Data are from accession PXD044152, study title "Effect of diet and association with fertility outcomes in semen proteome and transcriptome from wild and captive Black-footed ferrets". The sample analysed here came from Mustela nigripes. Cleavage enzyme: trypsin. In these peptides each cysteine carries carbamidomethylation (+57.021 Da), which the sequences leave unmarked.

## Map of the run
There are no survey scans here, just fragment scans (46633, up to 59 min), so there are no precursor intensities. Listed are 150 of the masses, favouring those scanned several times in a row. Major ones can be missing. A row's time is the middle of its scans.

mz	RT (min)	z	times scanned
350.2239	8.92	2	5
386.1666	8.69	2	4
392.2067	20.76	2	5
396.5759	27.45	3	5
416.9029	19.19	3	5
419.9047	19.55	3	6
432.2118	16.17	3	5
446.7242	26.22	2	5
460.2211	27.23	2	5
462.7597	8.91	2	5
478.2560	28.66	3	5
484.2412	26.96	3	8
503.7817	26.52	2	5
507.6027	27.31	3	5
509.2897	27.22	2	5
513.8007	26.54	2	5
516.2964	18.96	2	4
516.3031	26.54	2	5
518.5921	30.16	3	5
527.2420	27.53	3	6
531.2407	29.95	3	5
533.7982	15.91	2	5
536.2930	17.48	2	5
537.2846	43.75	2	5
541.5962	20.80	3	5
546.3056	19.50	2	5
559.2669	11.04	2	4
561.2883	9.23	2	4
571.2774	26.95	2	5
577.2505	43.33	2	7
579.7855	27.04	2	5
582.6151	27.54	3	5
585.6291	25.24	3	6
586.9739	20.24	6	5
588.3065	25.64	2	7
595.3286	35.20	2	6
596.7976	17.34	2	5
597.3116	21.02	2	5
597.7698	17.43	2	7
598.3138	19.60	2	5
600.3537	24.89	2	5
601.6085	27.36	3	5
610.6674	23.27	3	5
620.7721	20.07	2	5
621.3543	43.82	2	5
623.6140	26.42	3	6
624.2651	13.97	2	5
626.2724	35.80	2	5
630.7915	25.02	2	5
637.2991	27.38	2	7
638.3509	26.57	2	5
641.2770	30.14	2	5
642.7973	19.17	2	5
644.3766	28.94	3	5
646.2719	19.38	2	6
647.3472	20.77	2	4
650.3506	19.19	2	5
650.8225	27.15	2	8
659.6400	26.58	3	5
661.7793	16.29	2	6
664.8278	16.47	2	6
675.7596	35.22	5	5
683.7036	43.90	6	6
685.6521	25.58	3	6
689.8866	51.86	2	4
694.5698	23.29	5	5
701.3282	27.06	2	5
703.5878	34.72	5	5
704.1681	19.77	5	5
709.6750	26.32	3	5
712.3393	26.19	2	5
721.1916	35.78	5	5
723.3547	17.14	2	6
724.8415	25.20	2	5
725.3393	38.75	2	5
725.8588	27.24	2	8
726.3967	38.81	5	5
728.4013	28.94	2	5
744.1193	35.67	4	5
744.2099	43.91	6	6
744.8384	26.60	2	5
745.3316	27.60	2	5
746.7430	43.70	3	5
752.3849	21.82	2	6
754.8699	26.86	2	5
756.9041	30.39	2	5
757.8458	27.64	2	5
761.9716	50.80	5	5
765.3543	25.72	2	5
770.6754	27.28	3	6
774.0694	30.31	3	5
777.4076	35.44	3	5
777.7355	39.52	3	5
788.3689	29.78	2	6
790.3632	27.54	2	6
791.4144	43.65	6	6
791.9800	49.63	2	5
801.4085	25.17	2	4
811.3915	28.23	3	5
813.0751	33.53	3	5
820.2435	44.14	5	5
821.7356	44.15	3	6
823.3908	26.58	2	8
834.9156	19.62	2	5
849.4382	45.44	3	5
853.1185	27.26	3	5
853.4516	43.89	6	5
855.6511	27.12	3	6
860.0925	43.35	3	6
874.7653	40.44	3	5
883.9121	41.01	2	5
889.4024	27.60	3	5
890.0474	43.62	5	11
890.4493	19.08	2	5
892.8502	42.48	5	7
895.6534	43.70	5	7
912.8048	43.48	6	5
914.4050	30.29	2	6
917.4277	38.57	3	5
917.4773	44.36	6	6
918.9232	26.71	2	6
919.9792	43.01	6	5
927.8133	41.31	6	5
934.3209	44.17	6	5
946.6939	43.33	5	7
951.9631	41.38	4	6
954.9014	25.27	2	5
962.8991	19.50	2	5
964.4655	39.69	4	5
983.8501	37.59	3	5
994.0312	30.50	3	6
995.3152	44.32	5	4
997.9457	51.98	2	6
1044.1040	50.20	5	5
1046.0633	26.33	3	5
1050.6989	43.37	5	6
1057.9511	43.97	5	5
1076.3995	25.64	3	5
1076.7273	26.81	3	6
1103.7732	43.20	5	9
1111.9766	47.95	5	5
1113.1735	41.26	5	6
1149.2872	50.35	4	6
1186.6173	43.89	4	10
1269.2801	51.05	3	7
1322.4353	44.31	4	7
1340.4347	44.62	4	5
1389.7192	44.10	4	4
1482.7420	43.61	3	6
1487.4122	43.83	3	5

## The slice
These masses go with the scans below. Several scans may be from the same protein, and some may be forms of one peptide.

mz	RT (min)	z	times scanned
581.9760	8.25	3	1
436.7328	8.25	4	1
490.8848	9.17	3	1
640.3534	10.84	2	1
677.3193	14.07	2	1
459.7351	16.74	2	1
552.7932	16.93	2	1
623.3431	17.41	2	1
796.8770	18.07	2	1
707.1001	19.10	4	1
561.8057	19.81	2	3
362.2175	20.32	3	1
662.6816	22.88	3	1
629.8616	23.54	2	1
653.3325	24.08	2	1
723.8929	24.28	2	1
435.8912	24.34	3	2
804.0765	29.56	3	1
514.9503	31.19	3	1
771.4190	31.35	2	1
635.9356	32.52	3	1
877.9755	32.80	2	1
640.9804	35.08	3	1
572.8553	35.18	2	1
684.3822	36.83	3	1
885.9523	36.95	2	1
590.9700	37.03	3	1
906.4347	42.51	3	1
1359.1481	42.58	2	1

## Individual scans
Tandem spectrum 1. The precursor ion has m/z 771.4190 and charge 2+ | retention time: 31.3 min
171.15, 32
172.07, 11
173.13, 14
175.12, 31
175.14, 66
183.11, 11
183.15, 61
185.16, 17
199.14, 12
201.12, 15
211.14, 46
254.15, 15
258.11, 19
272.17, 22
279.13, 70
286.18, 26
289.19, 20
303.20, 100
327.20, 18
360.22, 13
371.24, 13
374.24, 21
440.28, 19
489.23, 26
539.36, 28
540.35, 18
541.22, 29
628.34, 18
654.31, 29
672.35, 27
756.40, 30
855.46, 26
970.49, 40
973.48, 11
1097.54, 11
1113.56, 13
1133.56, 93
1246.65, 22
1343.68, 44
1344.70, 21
Suggested sequence: VVPLYDVQEQVPR, firm, 99%
Annotation: 1133.56 y(9); 1343.68 y(11); 970.49 y(8); 171.15 a(2); 175.12 y(1); 756.40 y(6); 672.35 y(11)++; 489.23 internal-PLYD; 855.46 y(7); 1246.65 y(10); 272.17 y(2); 628.34 y(5); 371.24 y(3); 199.14 b(2)

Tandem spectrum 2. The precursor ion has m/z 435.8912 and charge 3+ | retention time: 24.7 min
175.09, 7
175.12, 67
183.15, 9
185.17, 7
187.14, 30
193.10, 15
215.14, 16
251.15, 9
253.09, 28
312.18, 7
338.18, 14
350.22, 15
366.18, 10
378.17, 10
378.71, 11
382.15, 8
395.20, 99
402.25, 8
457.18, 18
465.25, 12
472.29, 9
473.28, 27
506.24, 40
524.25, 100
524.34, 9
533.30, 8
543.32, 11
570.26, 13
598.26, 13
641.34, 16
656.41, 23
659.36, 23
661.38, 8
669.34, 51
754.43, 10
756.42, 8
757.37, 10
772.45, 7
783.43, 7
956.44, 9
Suggested sequence: VLHDFGLEGYR, firm, 99%
Annotation: 524.25 y(4); 395.20 y(3); 175.12 y(1); 669.34 b(6); 506.24 y(4)-H2O; 253.09 internal-HD; 457.18 internal-HDFG; 641.34 a(6); 350.22 b(3); 338.18 y(2); 465.25 b(4); 366.18 internal-LHD; 378.17 y(3)-NH3; 956.44 y(8); 251.15 internal-LH; 185.17 a(2)

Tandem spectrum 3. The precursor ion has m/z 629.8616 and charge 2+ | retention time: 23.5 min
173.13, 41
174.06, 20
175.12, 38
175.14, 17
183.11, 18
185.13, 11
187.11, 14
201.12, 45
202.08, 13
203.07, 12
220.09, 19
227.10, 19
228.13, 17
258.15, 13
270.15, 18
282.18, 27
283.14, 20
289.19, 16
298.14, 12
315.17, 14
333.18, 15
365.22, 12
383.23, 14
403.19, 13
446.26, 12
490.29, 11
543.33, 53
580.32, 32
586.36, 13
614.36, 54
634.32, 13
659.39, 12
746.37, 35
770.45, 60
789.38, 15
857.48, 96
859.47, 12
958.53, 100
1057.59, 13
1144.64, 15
Suggested sequence: LSVTSGVAPSIAR with an M+1 precursor, firm, 99%
Annotation: 958.53 y(10); 857.48 y(9); 770.45 y(8); 614.36 y(6); 543.33 y(5); 201.12 b(2); 173.13 a(2); 175.12 y(1); 282.18 b(3)-H2O; 183.11 b(2)-H2O; 228.13 internal-GVA; 1144.64 y(12); 383.23 b(4)-H2O; 315.17 internal-SGVA; 187.11 internal-SV; 1057.59 y(11); 185.13 internal-IA

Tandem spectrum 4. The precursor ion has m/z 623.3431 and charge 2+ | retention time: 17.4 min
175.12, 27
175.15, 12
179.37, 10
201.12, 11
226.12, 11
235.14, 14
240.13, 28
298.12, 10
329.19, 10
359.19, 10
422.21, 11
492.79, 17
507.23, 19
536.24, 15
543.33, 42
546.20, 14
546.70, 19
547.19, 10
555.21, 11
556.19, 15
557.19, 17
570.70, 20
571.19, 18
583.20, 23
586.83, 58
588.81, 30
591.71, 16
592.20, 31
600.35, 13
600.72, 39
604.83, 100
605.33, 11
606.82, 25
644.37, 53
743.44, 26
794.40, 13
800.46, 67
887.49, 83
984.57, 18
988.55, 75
Suggested sequence: ASVTSGVTPSLAR, firm, 99%
Annotation: 887.49 y(9); 988.55 y(10); 800.46 y(8); 644.37 y(6); 543.33 y(5); 240.13 b(3)-H2O; 175.12 y(1); 743.44 y(7); 359.19 b(4)

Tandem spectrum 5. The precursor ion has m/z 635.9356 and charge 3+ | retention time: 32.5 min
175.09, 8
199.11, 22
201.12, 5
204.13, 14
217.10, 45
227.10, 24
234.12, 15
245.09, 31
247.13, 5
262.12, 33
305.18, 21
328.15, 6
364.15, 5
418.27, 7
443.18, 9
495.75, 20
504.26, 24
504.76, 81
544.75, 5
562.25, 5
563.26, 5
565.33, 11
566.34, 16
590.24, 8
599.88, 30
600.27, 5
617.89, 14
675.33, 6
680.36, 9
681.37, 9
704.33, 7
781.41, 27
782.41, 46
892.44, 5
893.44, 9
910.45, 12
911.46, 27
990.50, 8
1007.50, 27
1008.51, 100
Suggested sequence: HCQGKDLSDWVDGCDL with an M+1 precursor, tentative, 50%; anything else, tentative, 50%
Annotation: 247.13 y(2)

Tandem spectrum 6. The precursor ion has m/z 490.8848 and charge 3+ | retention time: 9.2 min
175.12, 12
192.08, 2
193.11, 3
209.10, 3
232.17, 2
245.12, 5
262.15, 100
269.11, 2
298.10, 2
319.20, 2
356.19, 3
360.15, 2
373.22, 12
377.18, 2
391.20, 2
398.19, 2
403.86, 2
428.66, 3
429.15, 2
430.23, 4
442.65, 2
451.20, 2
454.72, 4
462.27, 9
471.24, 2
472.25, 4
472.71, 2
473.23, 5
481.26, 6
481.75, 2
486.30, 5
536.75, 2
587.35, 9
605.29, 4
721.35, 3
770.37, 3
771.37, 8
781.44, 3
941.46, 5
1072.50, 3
Suggested sequence: TCHMCGHTLPTR, firm, 99%
Annotation: 373.22 y(3); 175.12 y(1); 587.35 y(5); 486.30 y(4); 941.46 y(8); 605.29 y(10)++; 781.44 y(7); 1072.50 y(9); 356.19 y(3)-NH3; 403.86 y(10)+++; 536.75 y(9)++; 471.24 y(8)++; 442.65 b(7)++

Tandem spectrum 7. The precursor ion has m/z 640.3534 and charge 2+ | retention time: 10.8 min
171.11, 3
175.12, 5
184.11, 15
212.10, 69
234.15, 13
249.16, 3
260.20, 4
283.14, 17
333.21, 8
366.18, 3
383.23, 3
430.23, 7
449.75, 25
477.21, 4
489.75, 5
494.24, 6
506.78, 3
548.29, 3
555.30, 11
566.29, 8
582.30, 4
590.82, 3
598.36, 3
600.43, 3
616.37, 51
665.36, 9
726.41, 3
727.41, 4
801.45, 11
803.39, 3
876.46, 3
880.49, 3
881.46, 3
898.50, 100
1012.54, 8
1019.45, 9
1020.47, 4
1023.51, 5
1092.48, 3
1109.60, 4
Suggested sequence: VAPNPGQPSVVSK, firm, 99%
Annotation: 898.50 y(9); 212.10 internal-PN; 616.37 y(6); 449.75 y(9)++; 283.14 internal-APN; 184.11 internal-PN-CO; 234.15 y(2); 801.45 y(8); 555.30 y(11)++; 1012.54 y(10); 333.21 y(3); 494.24 internal-PNPGQ; 1109.60 y(11); 727.41 y(7)-NH3; 506.78 y(10)++; 880.49 y(9)-H2O; 171.11 b(2); 366.18 internal-PNPG; 590.82 y(12)++; 383.23 internal-PSVV; 598.36 y(6)-H2O; 726.41 y(7)-H2O

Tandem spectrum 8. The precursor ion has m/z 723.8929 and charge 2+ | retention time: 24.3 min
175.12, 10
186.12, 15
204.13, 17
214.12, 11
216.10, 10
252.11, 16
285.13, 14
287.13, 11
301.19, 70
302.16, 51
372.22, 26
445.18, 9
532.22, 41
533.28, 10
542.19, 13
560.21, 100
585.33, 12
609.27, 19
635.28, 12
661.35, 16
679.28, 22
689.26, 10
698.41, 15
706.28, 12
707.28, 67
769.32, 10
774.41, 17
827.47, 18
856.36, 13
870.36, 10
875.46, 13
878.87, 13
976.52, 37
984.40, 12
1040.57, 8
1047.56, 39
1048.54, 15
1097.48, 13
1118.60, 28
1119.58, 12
Suggested sequence: LSQAATTIQATWR, good, 90%
Annotation: 301.19 a(3); 1047.56 y(9); 976.52 y(8); 1118.60 y(10); 774.41 y(6); 661.35 y(5); 175.12 y(1); 533.28 y(4)
Probable second peptide in the scan: NHKEEMSQLTGQNSGDVNVEINVAPGK/4 at m/z 724.60, with 204.13 y(2); 252.11 b(2); 372.22 y(4); 827.47 y(8); 856.36 b(7); 1040.57 y(10)

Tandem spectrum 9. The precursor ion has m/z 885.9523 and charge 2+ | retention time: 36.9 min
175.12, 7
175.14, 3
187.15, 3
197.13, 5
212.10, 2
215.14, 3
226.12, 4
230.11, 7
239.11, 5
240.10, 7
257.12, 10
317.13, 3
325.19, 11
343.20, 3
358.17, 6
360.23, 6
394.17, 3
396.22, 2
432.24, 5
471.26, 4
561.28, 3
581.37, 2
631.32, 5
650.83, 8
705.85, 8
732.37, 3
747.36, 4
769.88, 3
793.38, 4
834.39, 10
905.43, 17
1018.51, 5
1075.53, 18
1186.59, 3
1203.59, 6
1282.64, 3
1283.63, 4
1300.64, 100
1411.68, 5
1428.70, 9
Suggested sequence: ITQQPQGLASWEAWR, firm, 99%
Annotation: 1300.64 y(11); 1075.53 y(9); 905.43 y(7); 325.19 b(3)-H2O; 834.39 y(6); 257.12 internal-QQ; 1428.70 y(12); 650.83 y(11)++; 705.85 y(12)-H2O++; 175.12 y(1); 230.11 internal-TQ; 1203.59 y(10); 358.17 internal-TQQ; 432.24 y(3); 1411.68 y(12)-NH3; 197.13 b(2)-H2O; 1018.51 y(8); 747.36 y(5); 226.12 internal-QP; 1283.63 y(11)-NH3; 471.26 b(4); 187.15 a(2); 769.88 y(13)-H2O++; 561.28 y(4); 343.20 b(3); 215.14 b(2); 1282.64 y(11)-H2O; 212.10 internal-TQ-H2O; 396.22 internal-PQGL

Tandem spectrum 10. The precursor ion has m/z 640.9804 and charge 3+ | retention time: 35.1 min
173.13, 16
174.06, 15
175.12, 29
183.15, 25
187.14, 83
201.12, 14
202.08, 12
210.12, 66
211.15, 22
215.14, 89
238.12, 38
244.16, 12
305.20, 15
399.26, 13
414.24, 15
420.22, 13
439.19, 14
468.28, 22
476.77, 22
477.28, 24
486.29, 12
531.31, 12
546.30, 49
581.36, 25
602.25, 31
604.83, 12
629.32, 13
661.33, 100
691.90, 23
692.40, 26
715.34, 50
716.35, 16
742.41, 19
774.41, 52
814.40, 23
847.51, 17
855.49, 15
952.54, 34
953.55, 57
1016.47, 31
Suggested sequence: SVHDYLVSDMLDSNVAR, good, 90%
Annotation: 661.33 y(6); 774.41 y(7); 715.34 b(6); 546.30 y(5); 602.25 b(5); 1016.47 b(9); 175.12 y(1); 814.40 b(7); 439.19 b(4)

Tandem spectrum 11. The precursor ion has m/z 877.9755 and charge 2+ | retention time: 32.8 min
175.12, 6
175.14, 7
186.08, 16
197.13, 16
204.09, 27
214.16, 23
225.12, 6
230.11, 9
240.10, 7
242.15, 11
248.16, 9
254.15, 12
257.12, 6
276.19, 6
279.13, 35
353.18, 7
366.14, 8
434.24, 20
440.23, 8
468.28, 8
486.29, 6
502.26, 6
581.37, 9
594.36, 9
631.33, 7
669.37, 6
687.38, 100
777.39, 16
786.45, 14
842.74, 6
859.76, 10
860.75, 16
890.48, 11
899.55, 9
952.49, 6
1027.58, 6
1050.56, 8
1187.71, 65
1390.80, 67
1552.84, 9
Suggested sequence: QIETQQQLVPGVWTK, firm, 99%
Annotation: 687.38 y(6); 214.16 a(2); 434.24 y(3); 786.45 y(7); 254.15 internal-VPG; 242.15 b(2); 248.16 y(2); 899.55 y(8); 1050.56 b(9)-H2O; 440.23 internal-PGVW; 353.18 b(3)-H2O; 669.37 y(6)-H2O; 952.49 b(8)-NH3; 1027.58 y(9); 225.12 b(2)-NH3

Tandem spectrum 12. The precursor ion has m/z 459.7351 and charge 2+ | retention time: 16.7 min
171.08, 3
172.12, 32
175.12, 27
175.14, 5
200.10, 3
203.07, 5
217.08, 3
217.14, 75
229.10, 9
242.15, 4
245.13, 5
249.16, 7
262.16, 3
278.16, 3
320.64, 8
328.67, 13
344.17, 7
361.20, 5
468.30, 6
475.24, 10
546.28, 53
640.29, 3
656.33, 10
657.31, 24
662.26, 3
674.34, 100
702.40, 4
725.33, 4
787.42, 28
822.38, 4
Suggested sequence: MLQANWR, firm, 99%
Annotation: 674.34 y(5); 217.14 a(2); 546.28 y(4); 787.42 y(6); 175.12 y(1); 657.31 y(5)-NH3; 475.24 y(3); 344.17 y(2)-NH3; 245.13 b(2); 361.20 y(2); 242.15 internal-LQ; 200.10 internal-QA

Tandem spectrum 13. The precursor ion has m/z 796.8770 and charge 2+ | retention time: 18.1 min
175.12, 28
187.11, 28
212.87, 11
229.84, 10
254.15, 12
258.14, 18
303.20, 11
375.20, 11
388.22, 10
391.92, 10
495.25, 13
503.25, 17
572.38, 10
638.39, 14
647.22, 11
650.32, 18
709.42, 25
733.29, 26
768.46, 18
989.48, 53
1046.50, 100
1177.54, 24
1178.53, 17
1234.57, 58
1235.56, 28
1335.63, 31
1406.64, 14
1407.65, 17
Suggested sequence: SVATGMGPNQFQEAR, firm, 99%
Annotation: 1046.50 y(9); 1234.57 y(11); 989.48 y(8); 1335.63 y(12); 187.11 b(2); 175.12 y(1); 1177.54 y(10); 650.32 y(5); 258.14 b(3); 1407.65 y(13) isotope; 503.25 y(4); 1406.64 y(13); 495.25 y(8)++; 375.20 y(3)

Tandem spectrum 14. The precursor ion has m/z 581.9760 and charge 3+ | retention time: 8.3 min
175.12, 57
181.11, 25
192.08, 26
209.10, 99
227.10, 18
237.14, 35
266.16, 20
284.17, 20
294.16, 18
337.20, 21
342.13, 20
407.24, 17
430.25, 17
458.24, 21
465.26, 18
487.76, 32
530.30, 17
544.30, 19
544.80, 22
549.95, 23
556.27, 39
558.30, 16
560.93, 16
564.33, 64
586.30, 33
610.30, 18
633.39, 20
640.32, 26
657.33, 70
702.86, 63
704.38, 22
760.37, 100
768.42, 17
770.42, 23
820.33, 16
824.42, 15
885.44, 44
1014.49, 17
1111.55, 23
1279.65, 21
Suggested sequence: AHKKPAPEDLAQSSHK, firm, 99%
Annotation: 209.10 b(2); 657.33 y(6); 885.44 y(8); 556.27 y(10)++; 586.30 y(5); 487.76 b(9)++; 640.32 y(12)++; 181.11 a(2); 770.42 y(7); 1111.55 y(10); 704.38 y(13)++; 1279.65 y(12); 458.24 y(4); 337.20 b(3); 633.39 b(6); 342.13 internal-PED; 284.17 y(2); 266.16 y(2)-H2O; 544.30 b(10)++; 227.10 internal-PE; 430.25 b(8)++; 768.42 y(14)++; 1014.49 y(9); 558.30 y(15)+++

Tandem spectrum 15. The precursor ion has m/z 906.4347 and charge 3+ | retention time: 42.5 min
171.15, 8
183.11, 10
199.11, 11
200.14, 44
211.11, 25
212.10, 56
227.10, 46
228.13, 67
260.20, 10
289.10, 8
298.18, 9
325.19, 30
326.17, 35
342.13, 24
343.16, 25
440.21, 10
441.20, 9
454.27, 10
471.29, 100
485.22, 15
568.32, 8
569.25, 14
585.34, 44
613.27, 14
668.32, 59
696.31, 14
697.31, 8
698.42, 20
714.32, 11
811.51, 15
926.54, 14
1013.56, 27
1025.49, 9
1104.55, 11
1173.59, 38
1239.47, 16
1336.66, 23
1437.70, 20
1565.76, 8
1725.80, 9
Suggested sequence: NLDPEVPNLCQTYCSDLLNPNLK, firm, 99%
Annotation: 471.29 y(4); 228.13 b(2); 668.32 b(6); 212.10 internal-PN; 227.10 internal-PE; 200.14 a(2); 585.34 y(5); 1173.59 y(10); 326.17 internal-LDP; 325.19 internal-PNL; 1013.56 y(9); 343.16 b(3); 211.11 b(2)-NH3; 342.13 internal-DPE; 1336.66 y(11); 1437.70 y(12); 698.42 y(6); 485.22 internal-PNLC; 811.51 y(7); 569.25 b(5); 926.54 y(8); 613.27 internal-PNLCQ; 714.32 internal-PNLCQT; 199.11 internal-PE-CO; 454.27 y(4)-NH3; 260.20 y(2); 440.21 b(4); 1025.49 y(17)++; 441.20 internal-DPEV; 1725.80 y(14); 568.32 y(5)-NH3; 289.10 internal-CQ; 1565.76 y(13)

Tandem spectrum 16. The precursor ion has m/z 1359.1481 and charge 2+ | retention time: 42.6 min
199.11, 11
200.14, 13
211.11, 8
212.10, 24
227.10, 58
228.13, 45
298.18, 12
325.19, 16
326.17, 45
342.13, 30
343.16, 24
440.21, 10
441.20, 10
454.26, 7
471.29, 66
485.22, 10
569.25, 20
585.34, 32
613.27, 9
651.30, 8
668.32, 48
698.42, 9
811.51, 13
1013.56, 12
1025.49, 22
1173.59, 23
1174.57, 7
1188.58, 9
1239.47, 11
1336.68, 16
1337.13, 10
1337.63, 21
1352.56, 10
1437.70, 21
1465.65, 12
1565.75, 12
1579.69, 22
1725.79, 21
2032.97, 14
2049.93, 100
Same neutral mass as scan 15, at another charge and at about the same time. The peaks in common include that scan's y(7), y(9), y(10), y(11), y(12), y(13), y(14) and y(17)++.
Suggested sequence: NLDPEVPNLCQTYCSDLLNPNLK, firm, 99%
Annotation: 2049.93 y(17); 471.29 y(4); 227.10 internal-PE; 668.32 b(6); 228.13 b(2); 326.17 internal-LDP; 585.34 y(5); 342.13 internal-DPE; 343.16 b(3); 212.10 internal-PN; 1173.59 y(10); 1025.49 y(17)++; 1725.79 y(14); 1437.70 y(12); 569.25 b(5); 1336.68 y(11); 325.19 internal-PNL; 2032.97 y(17)-NH3; 200.14 a(2); 811.51 y(7); 1013.56 y(9); 1565.75 y(13); 199.11 internal-PE-CO; 485.22 internal-PNLC; 441.20 internal-DPEV; 440.21 b(4); 613.27 internal-PNLCQ; 698.42 y(6); 211.11 b(2)-NH3; 651.30 b(6)-NH3; 454.26 y(4)-NH3

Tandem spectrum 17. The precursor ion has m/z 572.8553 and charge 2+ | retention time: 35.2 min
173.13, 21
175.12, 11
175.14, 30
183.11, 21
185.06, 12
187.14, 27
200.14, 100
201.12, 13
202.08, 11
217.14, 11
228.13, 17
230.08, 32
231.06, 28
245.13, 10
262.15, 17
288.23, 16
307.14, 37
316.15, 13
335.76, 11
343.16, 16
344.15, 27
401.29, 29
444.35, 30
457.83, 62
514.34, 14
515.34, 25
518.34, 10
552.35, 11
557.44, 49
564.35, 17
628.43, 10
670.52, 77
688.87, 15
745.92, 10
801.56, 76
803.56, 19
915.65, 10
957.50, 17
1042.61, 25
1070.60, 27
Suggested sequence: no confident match

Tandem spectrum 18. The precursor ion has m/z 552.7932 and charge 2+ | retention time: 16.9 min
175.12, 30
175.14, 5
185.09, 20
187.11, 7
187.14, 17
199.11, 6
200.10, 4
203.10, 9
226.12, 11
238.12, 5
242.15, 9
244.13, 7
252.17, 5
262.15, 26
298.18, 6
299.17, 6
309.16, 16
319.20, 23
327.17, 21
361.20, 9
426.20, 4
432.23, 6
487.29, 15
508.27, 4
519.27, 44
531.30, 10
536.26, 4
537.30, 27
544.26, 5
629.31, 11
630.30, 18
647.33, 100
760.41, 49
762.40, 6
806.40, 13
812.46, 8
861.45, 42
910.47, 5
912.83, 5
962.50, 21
Suggested sequence: AATTIQSAWR, firm, 99%
Annotation: 647.33 y(5); 760.41 y(6); 519.27 y(4); 861.45 y(7); 175.12 y(1); 327.17 b(4)-H2O; 962.50 y(8); 185.09 internal-TT-H2O; 630.30 y(5)-NH3; 226.12 b(3)-H2O; 629.31 y(5)-H2O; 203.10 internal-TT; 361.20 y(2); 242.15 internal-IQ; 244.13 b(3); 432.23 y(3); 508.27 y(9)-H2O++

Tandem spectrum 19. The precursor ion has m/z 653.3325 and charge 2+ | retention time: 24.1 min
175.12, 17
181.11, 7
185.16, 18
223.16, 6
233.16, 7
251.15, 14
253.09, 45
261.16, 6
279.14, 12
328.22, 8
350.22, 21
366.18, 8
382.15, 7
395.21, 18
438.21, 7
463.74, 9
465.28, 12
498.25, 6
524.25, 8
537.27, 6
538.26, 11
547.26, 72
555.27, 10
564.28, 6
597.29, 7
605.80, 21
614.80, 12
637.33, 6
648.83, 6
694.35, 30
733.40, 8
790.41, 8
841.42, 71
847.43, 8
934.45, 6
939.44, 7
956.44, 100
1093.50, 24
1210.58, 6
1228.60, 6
Same neutral mass as scan 2, in a different charge state. The peaks in common include that scan's b(3), y(1), y(3), y(4) and y(8).
Suggested sequence: VLHDFGLEGYR, firm, 99%
Annotation: 956.44 y(8); 547.26 y(9)++; 841.42 y(7); 253.09 internal-HD; 694.35 y(6); 1093.50 y(9); 350.22 b(3); 185.16 a(2); 395.21 y(3); 175.12 y(1); 251.15 internal-LH; 538.26 y(9)-H2O++; 524.25 y(4); 366.18 internal-LHD; 939.44 y(8)-NH3; 223.16 internal-LH-CO; 637.33 y(5)

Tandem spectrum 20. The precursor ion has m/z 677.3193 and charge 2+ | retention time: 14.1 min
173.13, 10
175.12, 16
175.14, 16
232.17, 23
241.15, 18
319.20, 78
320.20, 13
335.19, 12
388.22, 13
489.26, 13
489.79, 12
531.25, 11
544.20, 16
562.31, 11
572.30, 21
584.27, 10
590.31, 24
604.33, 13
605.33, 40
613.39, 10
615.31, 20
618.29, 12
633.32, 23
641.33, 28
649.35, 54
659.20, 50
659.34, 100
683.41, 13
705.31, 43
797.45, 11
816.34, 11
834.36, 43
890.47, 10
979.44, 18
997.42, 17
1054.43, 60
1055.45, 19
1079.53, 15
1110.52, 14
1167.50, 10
Suggested sequence: VSLGYESSPDGSR, firm, 99%
Annotation: 1054.43 y(10); 834.36 y(8); 705.31 y(7); 997.42 y(9); 175.12 y(1); 618.29 y(6); 531.25 y(5); 816.34 y(8)-H2O; 584.27 y(11)++

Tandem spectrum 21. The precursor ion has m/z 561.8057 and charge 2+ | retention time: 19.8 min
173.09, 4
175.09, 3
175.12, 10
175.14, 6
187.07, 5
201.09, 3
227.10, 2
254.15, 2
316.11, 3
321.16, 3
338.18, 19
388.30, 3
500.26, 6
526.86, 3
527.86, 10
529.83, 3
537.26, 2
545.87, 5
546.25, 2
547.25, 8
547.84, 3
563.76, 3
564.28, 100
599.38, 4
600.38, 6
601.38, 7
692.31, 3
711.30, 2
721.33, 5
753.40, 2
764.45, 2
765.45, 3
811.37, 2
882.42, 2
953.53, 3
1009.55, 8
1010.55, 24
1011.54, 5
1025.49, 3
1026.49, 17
Suggested sequence: unassigned

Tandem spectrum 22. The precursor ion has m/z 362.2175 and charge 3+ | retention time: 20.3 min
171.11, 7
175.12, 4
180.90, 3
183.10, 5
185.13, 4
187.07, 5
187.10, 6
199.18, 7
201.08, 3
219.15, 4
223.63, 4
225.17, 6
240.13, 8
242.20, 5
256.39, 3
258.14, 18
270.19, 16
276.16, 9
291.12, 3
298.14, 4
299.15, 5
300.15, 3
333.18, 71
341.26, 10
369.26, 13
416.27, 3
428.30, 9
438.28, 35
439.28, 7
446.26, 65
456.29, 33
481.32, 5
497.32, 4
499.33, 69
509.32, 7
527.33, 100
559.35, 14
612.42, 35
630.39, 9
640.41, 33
Suggested sequence: no confident match
Several fragments fit a peptide of similar m/z: RLVSALLGEK/3 at m/z 362.56, with 270.19 b(2); 276.16 y(2); 333.18 y(3); 369.26 b(3); 446.26 y(4); 456.29 b(4); 527.33 b(5); 559.35 y(5); 640.41 b(6)

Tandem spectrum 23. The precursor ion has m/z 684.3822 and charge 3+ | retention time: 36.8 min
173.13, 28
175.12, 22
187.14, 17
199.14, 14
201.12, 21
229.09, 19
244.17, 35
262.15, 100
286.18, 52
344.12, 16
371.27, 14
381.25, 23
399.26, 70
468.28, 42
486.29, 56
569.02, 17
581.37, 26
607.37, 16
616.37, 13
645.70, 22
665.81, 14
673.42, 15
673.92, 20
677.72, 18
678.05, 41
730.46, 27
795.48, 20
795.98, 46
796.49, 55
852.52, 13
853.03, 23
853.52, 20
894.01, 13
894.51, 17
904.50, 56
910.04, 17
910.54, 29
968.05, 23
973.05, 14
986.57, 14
Suggested sequence: ILVTPPQEDAPSVSITNIR with an M+1 precursor, tentative, 45%; anything else, tentative, 55%
Annotation: 678.05 p-H2O+++; 175.12 y(1); 986.57 y(9); 616.37 y(5)

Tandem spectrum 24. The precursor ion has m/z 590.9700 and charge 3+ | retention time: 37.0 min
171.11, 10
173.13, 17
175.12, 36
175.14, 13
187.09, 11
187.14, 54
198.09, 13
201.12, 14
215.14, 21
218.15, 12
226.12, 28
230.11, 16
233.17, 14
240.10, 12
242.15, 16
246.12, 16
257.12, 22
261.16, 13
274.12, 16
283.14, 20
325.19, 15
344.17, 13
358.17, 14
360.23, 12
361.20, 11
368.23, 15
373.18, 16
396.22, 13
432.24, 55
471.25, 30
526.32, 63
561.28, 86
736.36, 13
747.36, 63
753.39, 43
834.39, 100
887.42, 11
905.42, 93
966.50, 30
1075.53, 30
The same neutral mass as scan 9, in a different charge state and at about the same time. Recurring here: that scan's b(4), y(1), y(3), y(4), y(5), y(6), y(7) and y(9).
Suggested sequence: ITQQPQGLASWEAWR, firm, 99%
Annotation: 834.39 y(6); 905.42 y(7); 561.28 y(4); 747.36 y(5); 432.24 y(3); 187.14 a(2); 753.39 b(7); 175.12 y(1); 471.25 b(4); 1075.53 y(9); 226.12 internal-QP; 257.12 internal-QQ; 215.14 b(2); 283.14 internal-PQG; 246.12 internal-SW-CO; 274.12 internal-SW; 242.15 internal-GLA; 230.11 internal-TQ; 325.19 b(3)-H2O; 358.17 internal-TQQ; 396.22 internal-PQGL; 344.17 y(2)-NH3; 736.36 b(7)-NH3; 361.20 y(2); 887.42 y(7)-H2O; 171.11 internal-GL

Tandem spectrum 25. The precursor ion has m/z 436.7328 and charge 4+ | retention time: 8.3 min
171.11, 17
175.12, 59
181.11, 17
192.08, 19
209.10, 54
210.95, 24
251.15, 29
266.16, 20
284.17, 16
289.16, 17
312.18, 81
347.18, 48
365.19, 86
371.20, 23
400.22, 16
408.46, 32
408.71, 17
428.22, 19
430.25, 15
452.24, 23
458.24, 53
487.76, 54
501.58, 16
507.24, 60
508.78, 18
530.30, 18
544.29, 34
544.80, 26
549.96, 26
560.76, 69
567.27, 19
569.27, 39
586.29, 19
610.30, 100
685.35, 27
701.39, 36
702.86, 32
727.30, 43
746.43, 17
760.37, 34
The same neutral mass as scan 14, at another charge and at about the same time. Recurring here: that scan's b(2), b(8)++, b(9)++, b(10)++, y(2), y(4) and y(5).
Suggested sequence: AHKKPAPEDLAQSSHK, firm, 99%
Annotation: 209.10 b(2); 487.76 b(9)++; 458.24 y(4); 569.27 y(5)-NH3; 544.29 b(10)++; 371.20 y(3); 266.16 y(2)-H2O; 586.29 y(5); 181.11 a(2); 400.22 internal-LAQS; 284.17 y(2); 430.25 b(8)++

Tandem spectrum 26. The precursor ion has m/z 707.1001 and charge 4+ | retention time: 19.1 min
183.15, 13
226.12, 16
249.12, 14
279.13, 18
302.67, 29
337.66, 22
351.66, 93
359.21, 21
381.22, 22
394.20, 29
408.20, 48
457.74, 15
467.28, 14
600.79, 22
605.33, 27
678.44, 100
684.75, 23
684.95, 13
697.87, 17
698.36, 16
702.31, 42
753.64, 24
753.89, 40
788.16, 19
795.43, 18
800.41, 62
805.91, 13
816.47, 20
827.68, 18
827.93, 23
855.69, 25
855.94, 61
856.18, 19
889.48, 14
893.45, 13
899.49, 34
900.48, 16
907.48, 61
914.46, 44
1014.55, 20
Suggested sequence: RAS(ph)VAHIVPQS(ph)PSVTHVVPQGHPHK, fair, 70%; RAS(ph)VAHIVPQSPS(ph)VTHVVPQGHPHK, speculative, 15%; anything else, speculative, 15%
Too few site-determining ions to place the modification firmly.
Annotation (first sequence): 351.66 b(6)++; 800.41 y(7); 907.48 y(17)-H3PO4++; 408.20 b(7)++; 914.46 b(8); 702.31 b(6); 899.49 y(8); 302.67 b(6)-H3PO4++; 381.22 y(3); 359.21 b(7)-H3PO4++; 816.47 b(8)-H3PO4; 226.12 internal-PQ; 457.74 b(8)++; 467.28 b(5)-H3PO4

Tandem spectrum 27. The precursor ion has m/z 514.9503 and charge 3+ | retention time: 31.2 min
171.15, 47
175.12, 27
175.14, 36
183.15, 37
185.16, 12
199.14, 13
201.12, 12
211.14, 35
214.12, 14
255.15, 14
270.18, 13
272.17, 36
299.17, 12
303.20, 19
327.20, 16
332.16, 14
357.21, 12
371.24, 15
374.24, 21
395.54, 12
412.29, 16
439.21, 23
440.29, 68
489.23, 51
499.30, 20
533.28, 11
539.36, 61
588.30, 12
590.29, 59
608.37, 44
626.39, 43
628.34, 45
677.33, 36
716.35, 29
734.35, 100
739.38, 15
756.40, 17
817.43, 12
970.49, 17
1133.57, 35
Suggested sequence: VVPLYDVQEQVPR with an M+1 precursor, firm, 99%
Annotation: 489.23 internal-PLYD; 171.15 a(2); 628.34 y(5); 272.17 y(2); 1133.57 y(9); 175.12 y(1); 499.30 y(4); 970.49 y(8); 756.40 y(6); 739.38 y(6)-NH3; 371.24 y(3); 255.15 y(2)-NH3; 199.14 b(2); 588.30 internal-PLYDV

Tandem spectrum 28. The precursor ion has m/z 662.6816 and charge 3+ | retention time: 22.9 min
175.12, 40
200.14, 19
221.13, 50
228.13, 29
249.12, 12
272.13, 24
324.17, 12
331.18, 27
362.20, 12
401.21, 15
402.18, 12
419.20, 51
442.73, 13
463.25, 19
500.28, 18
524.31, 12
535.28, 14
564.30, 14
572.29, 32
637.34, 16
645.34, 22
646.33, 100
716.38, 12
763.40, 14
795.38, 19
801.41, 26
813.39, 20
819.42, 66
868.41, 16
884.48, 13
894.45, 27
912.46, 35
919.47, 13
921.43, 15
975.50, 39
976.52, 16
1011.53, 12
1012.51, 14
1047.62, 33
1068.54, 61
Suggested sequence: TFSVHPGSVVGVGTPTTSQK, firm, 99%
Annotation: 819.42 y(8); 1068.54 b(11); 221.13 a(2); 975.50 y(10); 912.46 b(9); 572.29 b(5); 331.18 y(6)++; 894.45 b(9)-H2O; 801.41 y(8)-H2O; 813.39 b(8); 795.38 b(8)-H2O; 463.25 y(4); 401.21 y(8)-H2O++; 564.30 y(5); 249.12 b(2); 1011.53 b(10); 324.17 internal-SVH; 362.20 y(3)

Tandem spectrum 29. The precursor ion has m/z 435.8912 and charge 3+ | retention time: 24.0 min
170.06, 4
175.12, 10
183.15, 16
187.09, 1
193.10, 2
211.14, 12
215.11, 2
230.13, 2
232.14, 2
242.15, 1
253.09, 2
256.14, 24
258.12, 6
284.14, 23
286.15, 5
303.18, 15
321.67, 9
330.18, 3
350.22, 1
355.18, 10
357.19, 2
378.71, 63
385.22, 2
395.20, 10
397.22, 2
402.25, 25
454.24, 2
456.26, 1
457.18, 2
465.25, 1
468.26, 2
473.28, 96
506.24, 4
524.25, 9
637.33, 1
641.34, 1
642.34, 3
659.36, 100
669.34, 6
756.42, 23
Same precursor as scan 2. The peaks in common include that scan's b(3), b(4), b(6), y(1), y(3) and y(4).
Suggested sequence: VLHDFGLEGYR, good, 90%
Annotation: 175.12 y(1); 395.20 y(3); 524.25 y(4); 669.34 b(6); 506.24 y(4)-H2O; 350.22 b(3); 465.25 b(4); 641.34 a(6); 637.33 y(5)
Probable second peptide in the scan: LPWAVAGR/2 at m/z 435.25, with 211.14 b(2); 232.14 y(2); 303.18 y(3); 397.22 b(3); 402.25 y(4); 468.26 b(4); 473.28 y(5); 659.36 y(6); 756.42 y(7)

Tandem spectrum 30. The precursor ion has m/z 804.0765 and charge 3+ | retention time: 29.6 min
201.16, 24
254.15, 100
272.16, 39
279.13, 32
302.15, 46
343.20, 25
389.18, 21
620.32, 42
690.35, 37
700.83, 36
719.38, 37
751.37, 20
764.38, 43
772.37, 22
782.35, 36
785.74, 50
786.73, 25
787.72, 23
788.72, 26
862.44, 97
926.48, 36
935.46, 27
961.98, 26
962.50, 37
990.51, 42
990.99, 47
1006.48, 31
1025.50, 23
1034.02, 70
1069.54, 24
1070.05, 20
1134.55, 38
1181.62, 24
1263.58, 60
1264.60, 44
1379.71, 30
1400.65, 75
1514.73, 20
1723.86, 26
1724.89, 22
Suggested sequence: ASLASGAGAPLIHEQASEVGPGFSR with an M+1 precursor, firm, 99%
Annotation: 254.15 b(3)-H2O; 862.44 y(16)++; 1400.65 y(13); 1034.02 y(21)++; 1263.58 y(12); 302.15 y(6)-NH3++; 990.51 y(20)++; 620.32 y(6); 272.16 b(3); 1134.55 y(11); 719.38 y(7); 700.83 y(13)++; 926.48 y(18)++; 1006.48 y(10); 935.46 y(9); 1723.86 y(16); 961.98 y(19)++; 343.20 b(4); 1069.54 y(22)++; 1025.50 y(21)-NH3++; 389.18 internal-PGFS

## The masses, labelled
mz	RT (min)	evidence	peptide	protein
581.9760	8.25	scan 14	AHKKPAPEDLAQSSHK	IQCN
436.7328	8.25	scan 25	AHKKPAPEDLAQSSHK	IQCN
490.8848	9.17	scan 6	TCHMCGHTLPTR	IQCN
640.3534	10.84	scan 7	VAPNPGQPSVVSK	IQCN
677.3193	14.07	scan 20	VSLGYESSPDGSR	IQCN
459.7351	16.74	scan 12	MLQANWR	IQCN
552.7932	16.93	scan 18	AATTIQSAWR	IQCN
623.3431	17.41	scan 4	ASVTSGVTPSLAR	IQCN
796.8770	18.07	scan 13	SVATGMGPNQFQEAR	IQCN
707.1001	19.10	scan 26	RAS(ph)VAHIVPQS(ph)PSVTHVVPQGHPHK (site uncertain)	IQCN
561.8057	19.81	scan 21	unknown	-
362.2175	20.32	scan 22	unknown	-
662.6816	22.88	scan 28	TFSVHPGSVVGVGTPTTSQK	IQCN
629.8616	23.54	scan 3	LSVTSGVAPSIAR with an M+1 precursor	IQCN
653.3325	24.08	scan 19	VLHDFGLEGYR	SPACA3
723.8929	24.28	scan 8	LSQAATTIQATWR	IQCN
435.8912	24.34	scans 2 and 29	VLHDFGLEGYR	SPACA3
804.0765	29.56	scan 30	ASLASGAGAPLIHEQASEVGPGFSR with an M+1 precursor	IQCN
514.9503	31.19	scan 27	VVPLYDVQEQVPR with an M+1 precursor	IQCN
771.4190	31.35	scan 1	VVPLYDVQEQVPR	IQCN
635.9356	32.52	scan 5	HCQGKDLSDWVDGCDL with an M+1 precursor (uncertain)	SPACA3, if the peptide is right
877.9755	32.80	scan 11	QIETQQQLVPGVWTK	IQCN
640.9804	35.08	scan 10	SVHDYLVSDMLDSNVAR	IQCN
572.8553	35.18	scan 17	unknown	-
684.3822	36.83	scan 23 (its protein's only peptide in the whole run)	ILVTPPQEDAPSVSITNIR with an M+1 precursor (only a guess)	TKT, if the peptide is right (rests on one peptide)
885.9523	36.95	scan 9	ITQQPQGLASWEAWR	SPACA3
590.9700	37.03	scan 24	ITQQPQGLASWEAWR	SPACA3
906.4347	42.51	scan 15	NLDPEVPNLCQTYCSDLLNPNLK	SPACA3
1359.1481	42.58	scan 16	NLDPEVPNLCQTYCSDLLNPNLK	SPACA3

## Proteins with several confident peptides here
- Scans 1, 3, 4, 6, 7, 8, 10, 11, 12, 13, 14, 18, 20, 25, 26, 27, 28 and 30: 16 peptides of IQ domain-containing protein N (IQCN, A0A8U0S9D6, Mustela putorius). These scans cover residues 1777-1789, 1966-1978, 2057-2069, 3100-3114, 3120-3144, 3625-3649, 3669-3688, 3720-3735, 3745-3774, 3815-3827, 3981-3993, 3999-4013, 4061-4072, 4109-4118 and 4135-4141 of its 4171 residues.
- Scans 2, 9, 15, 16, 19, 24 and 29: 3 peptides of Sperm acrosome membrane-associated protein 3 (SPACA3, M3YTM7, Mustela putorius). These scans cover residues 78-88, 133-155 and 164-178 of its 195 residues. Scan 5 may belong here too.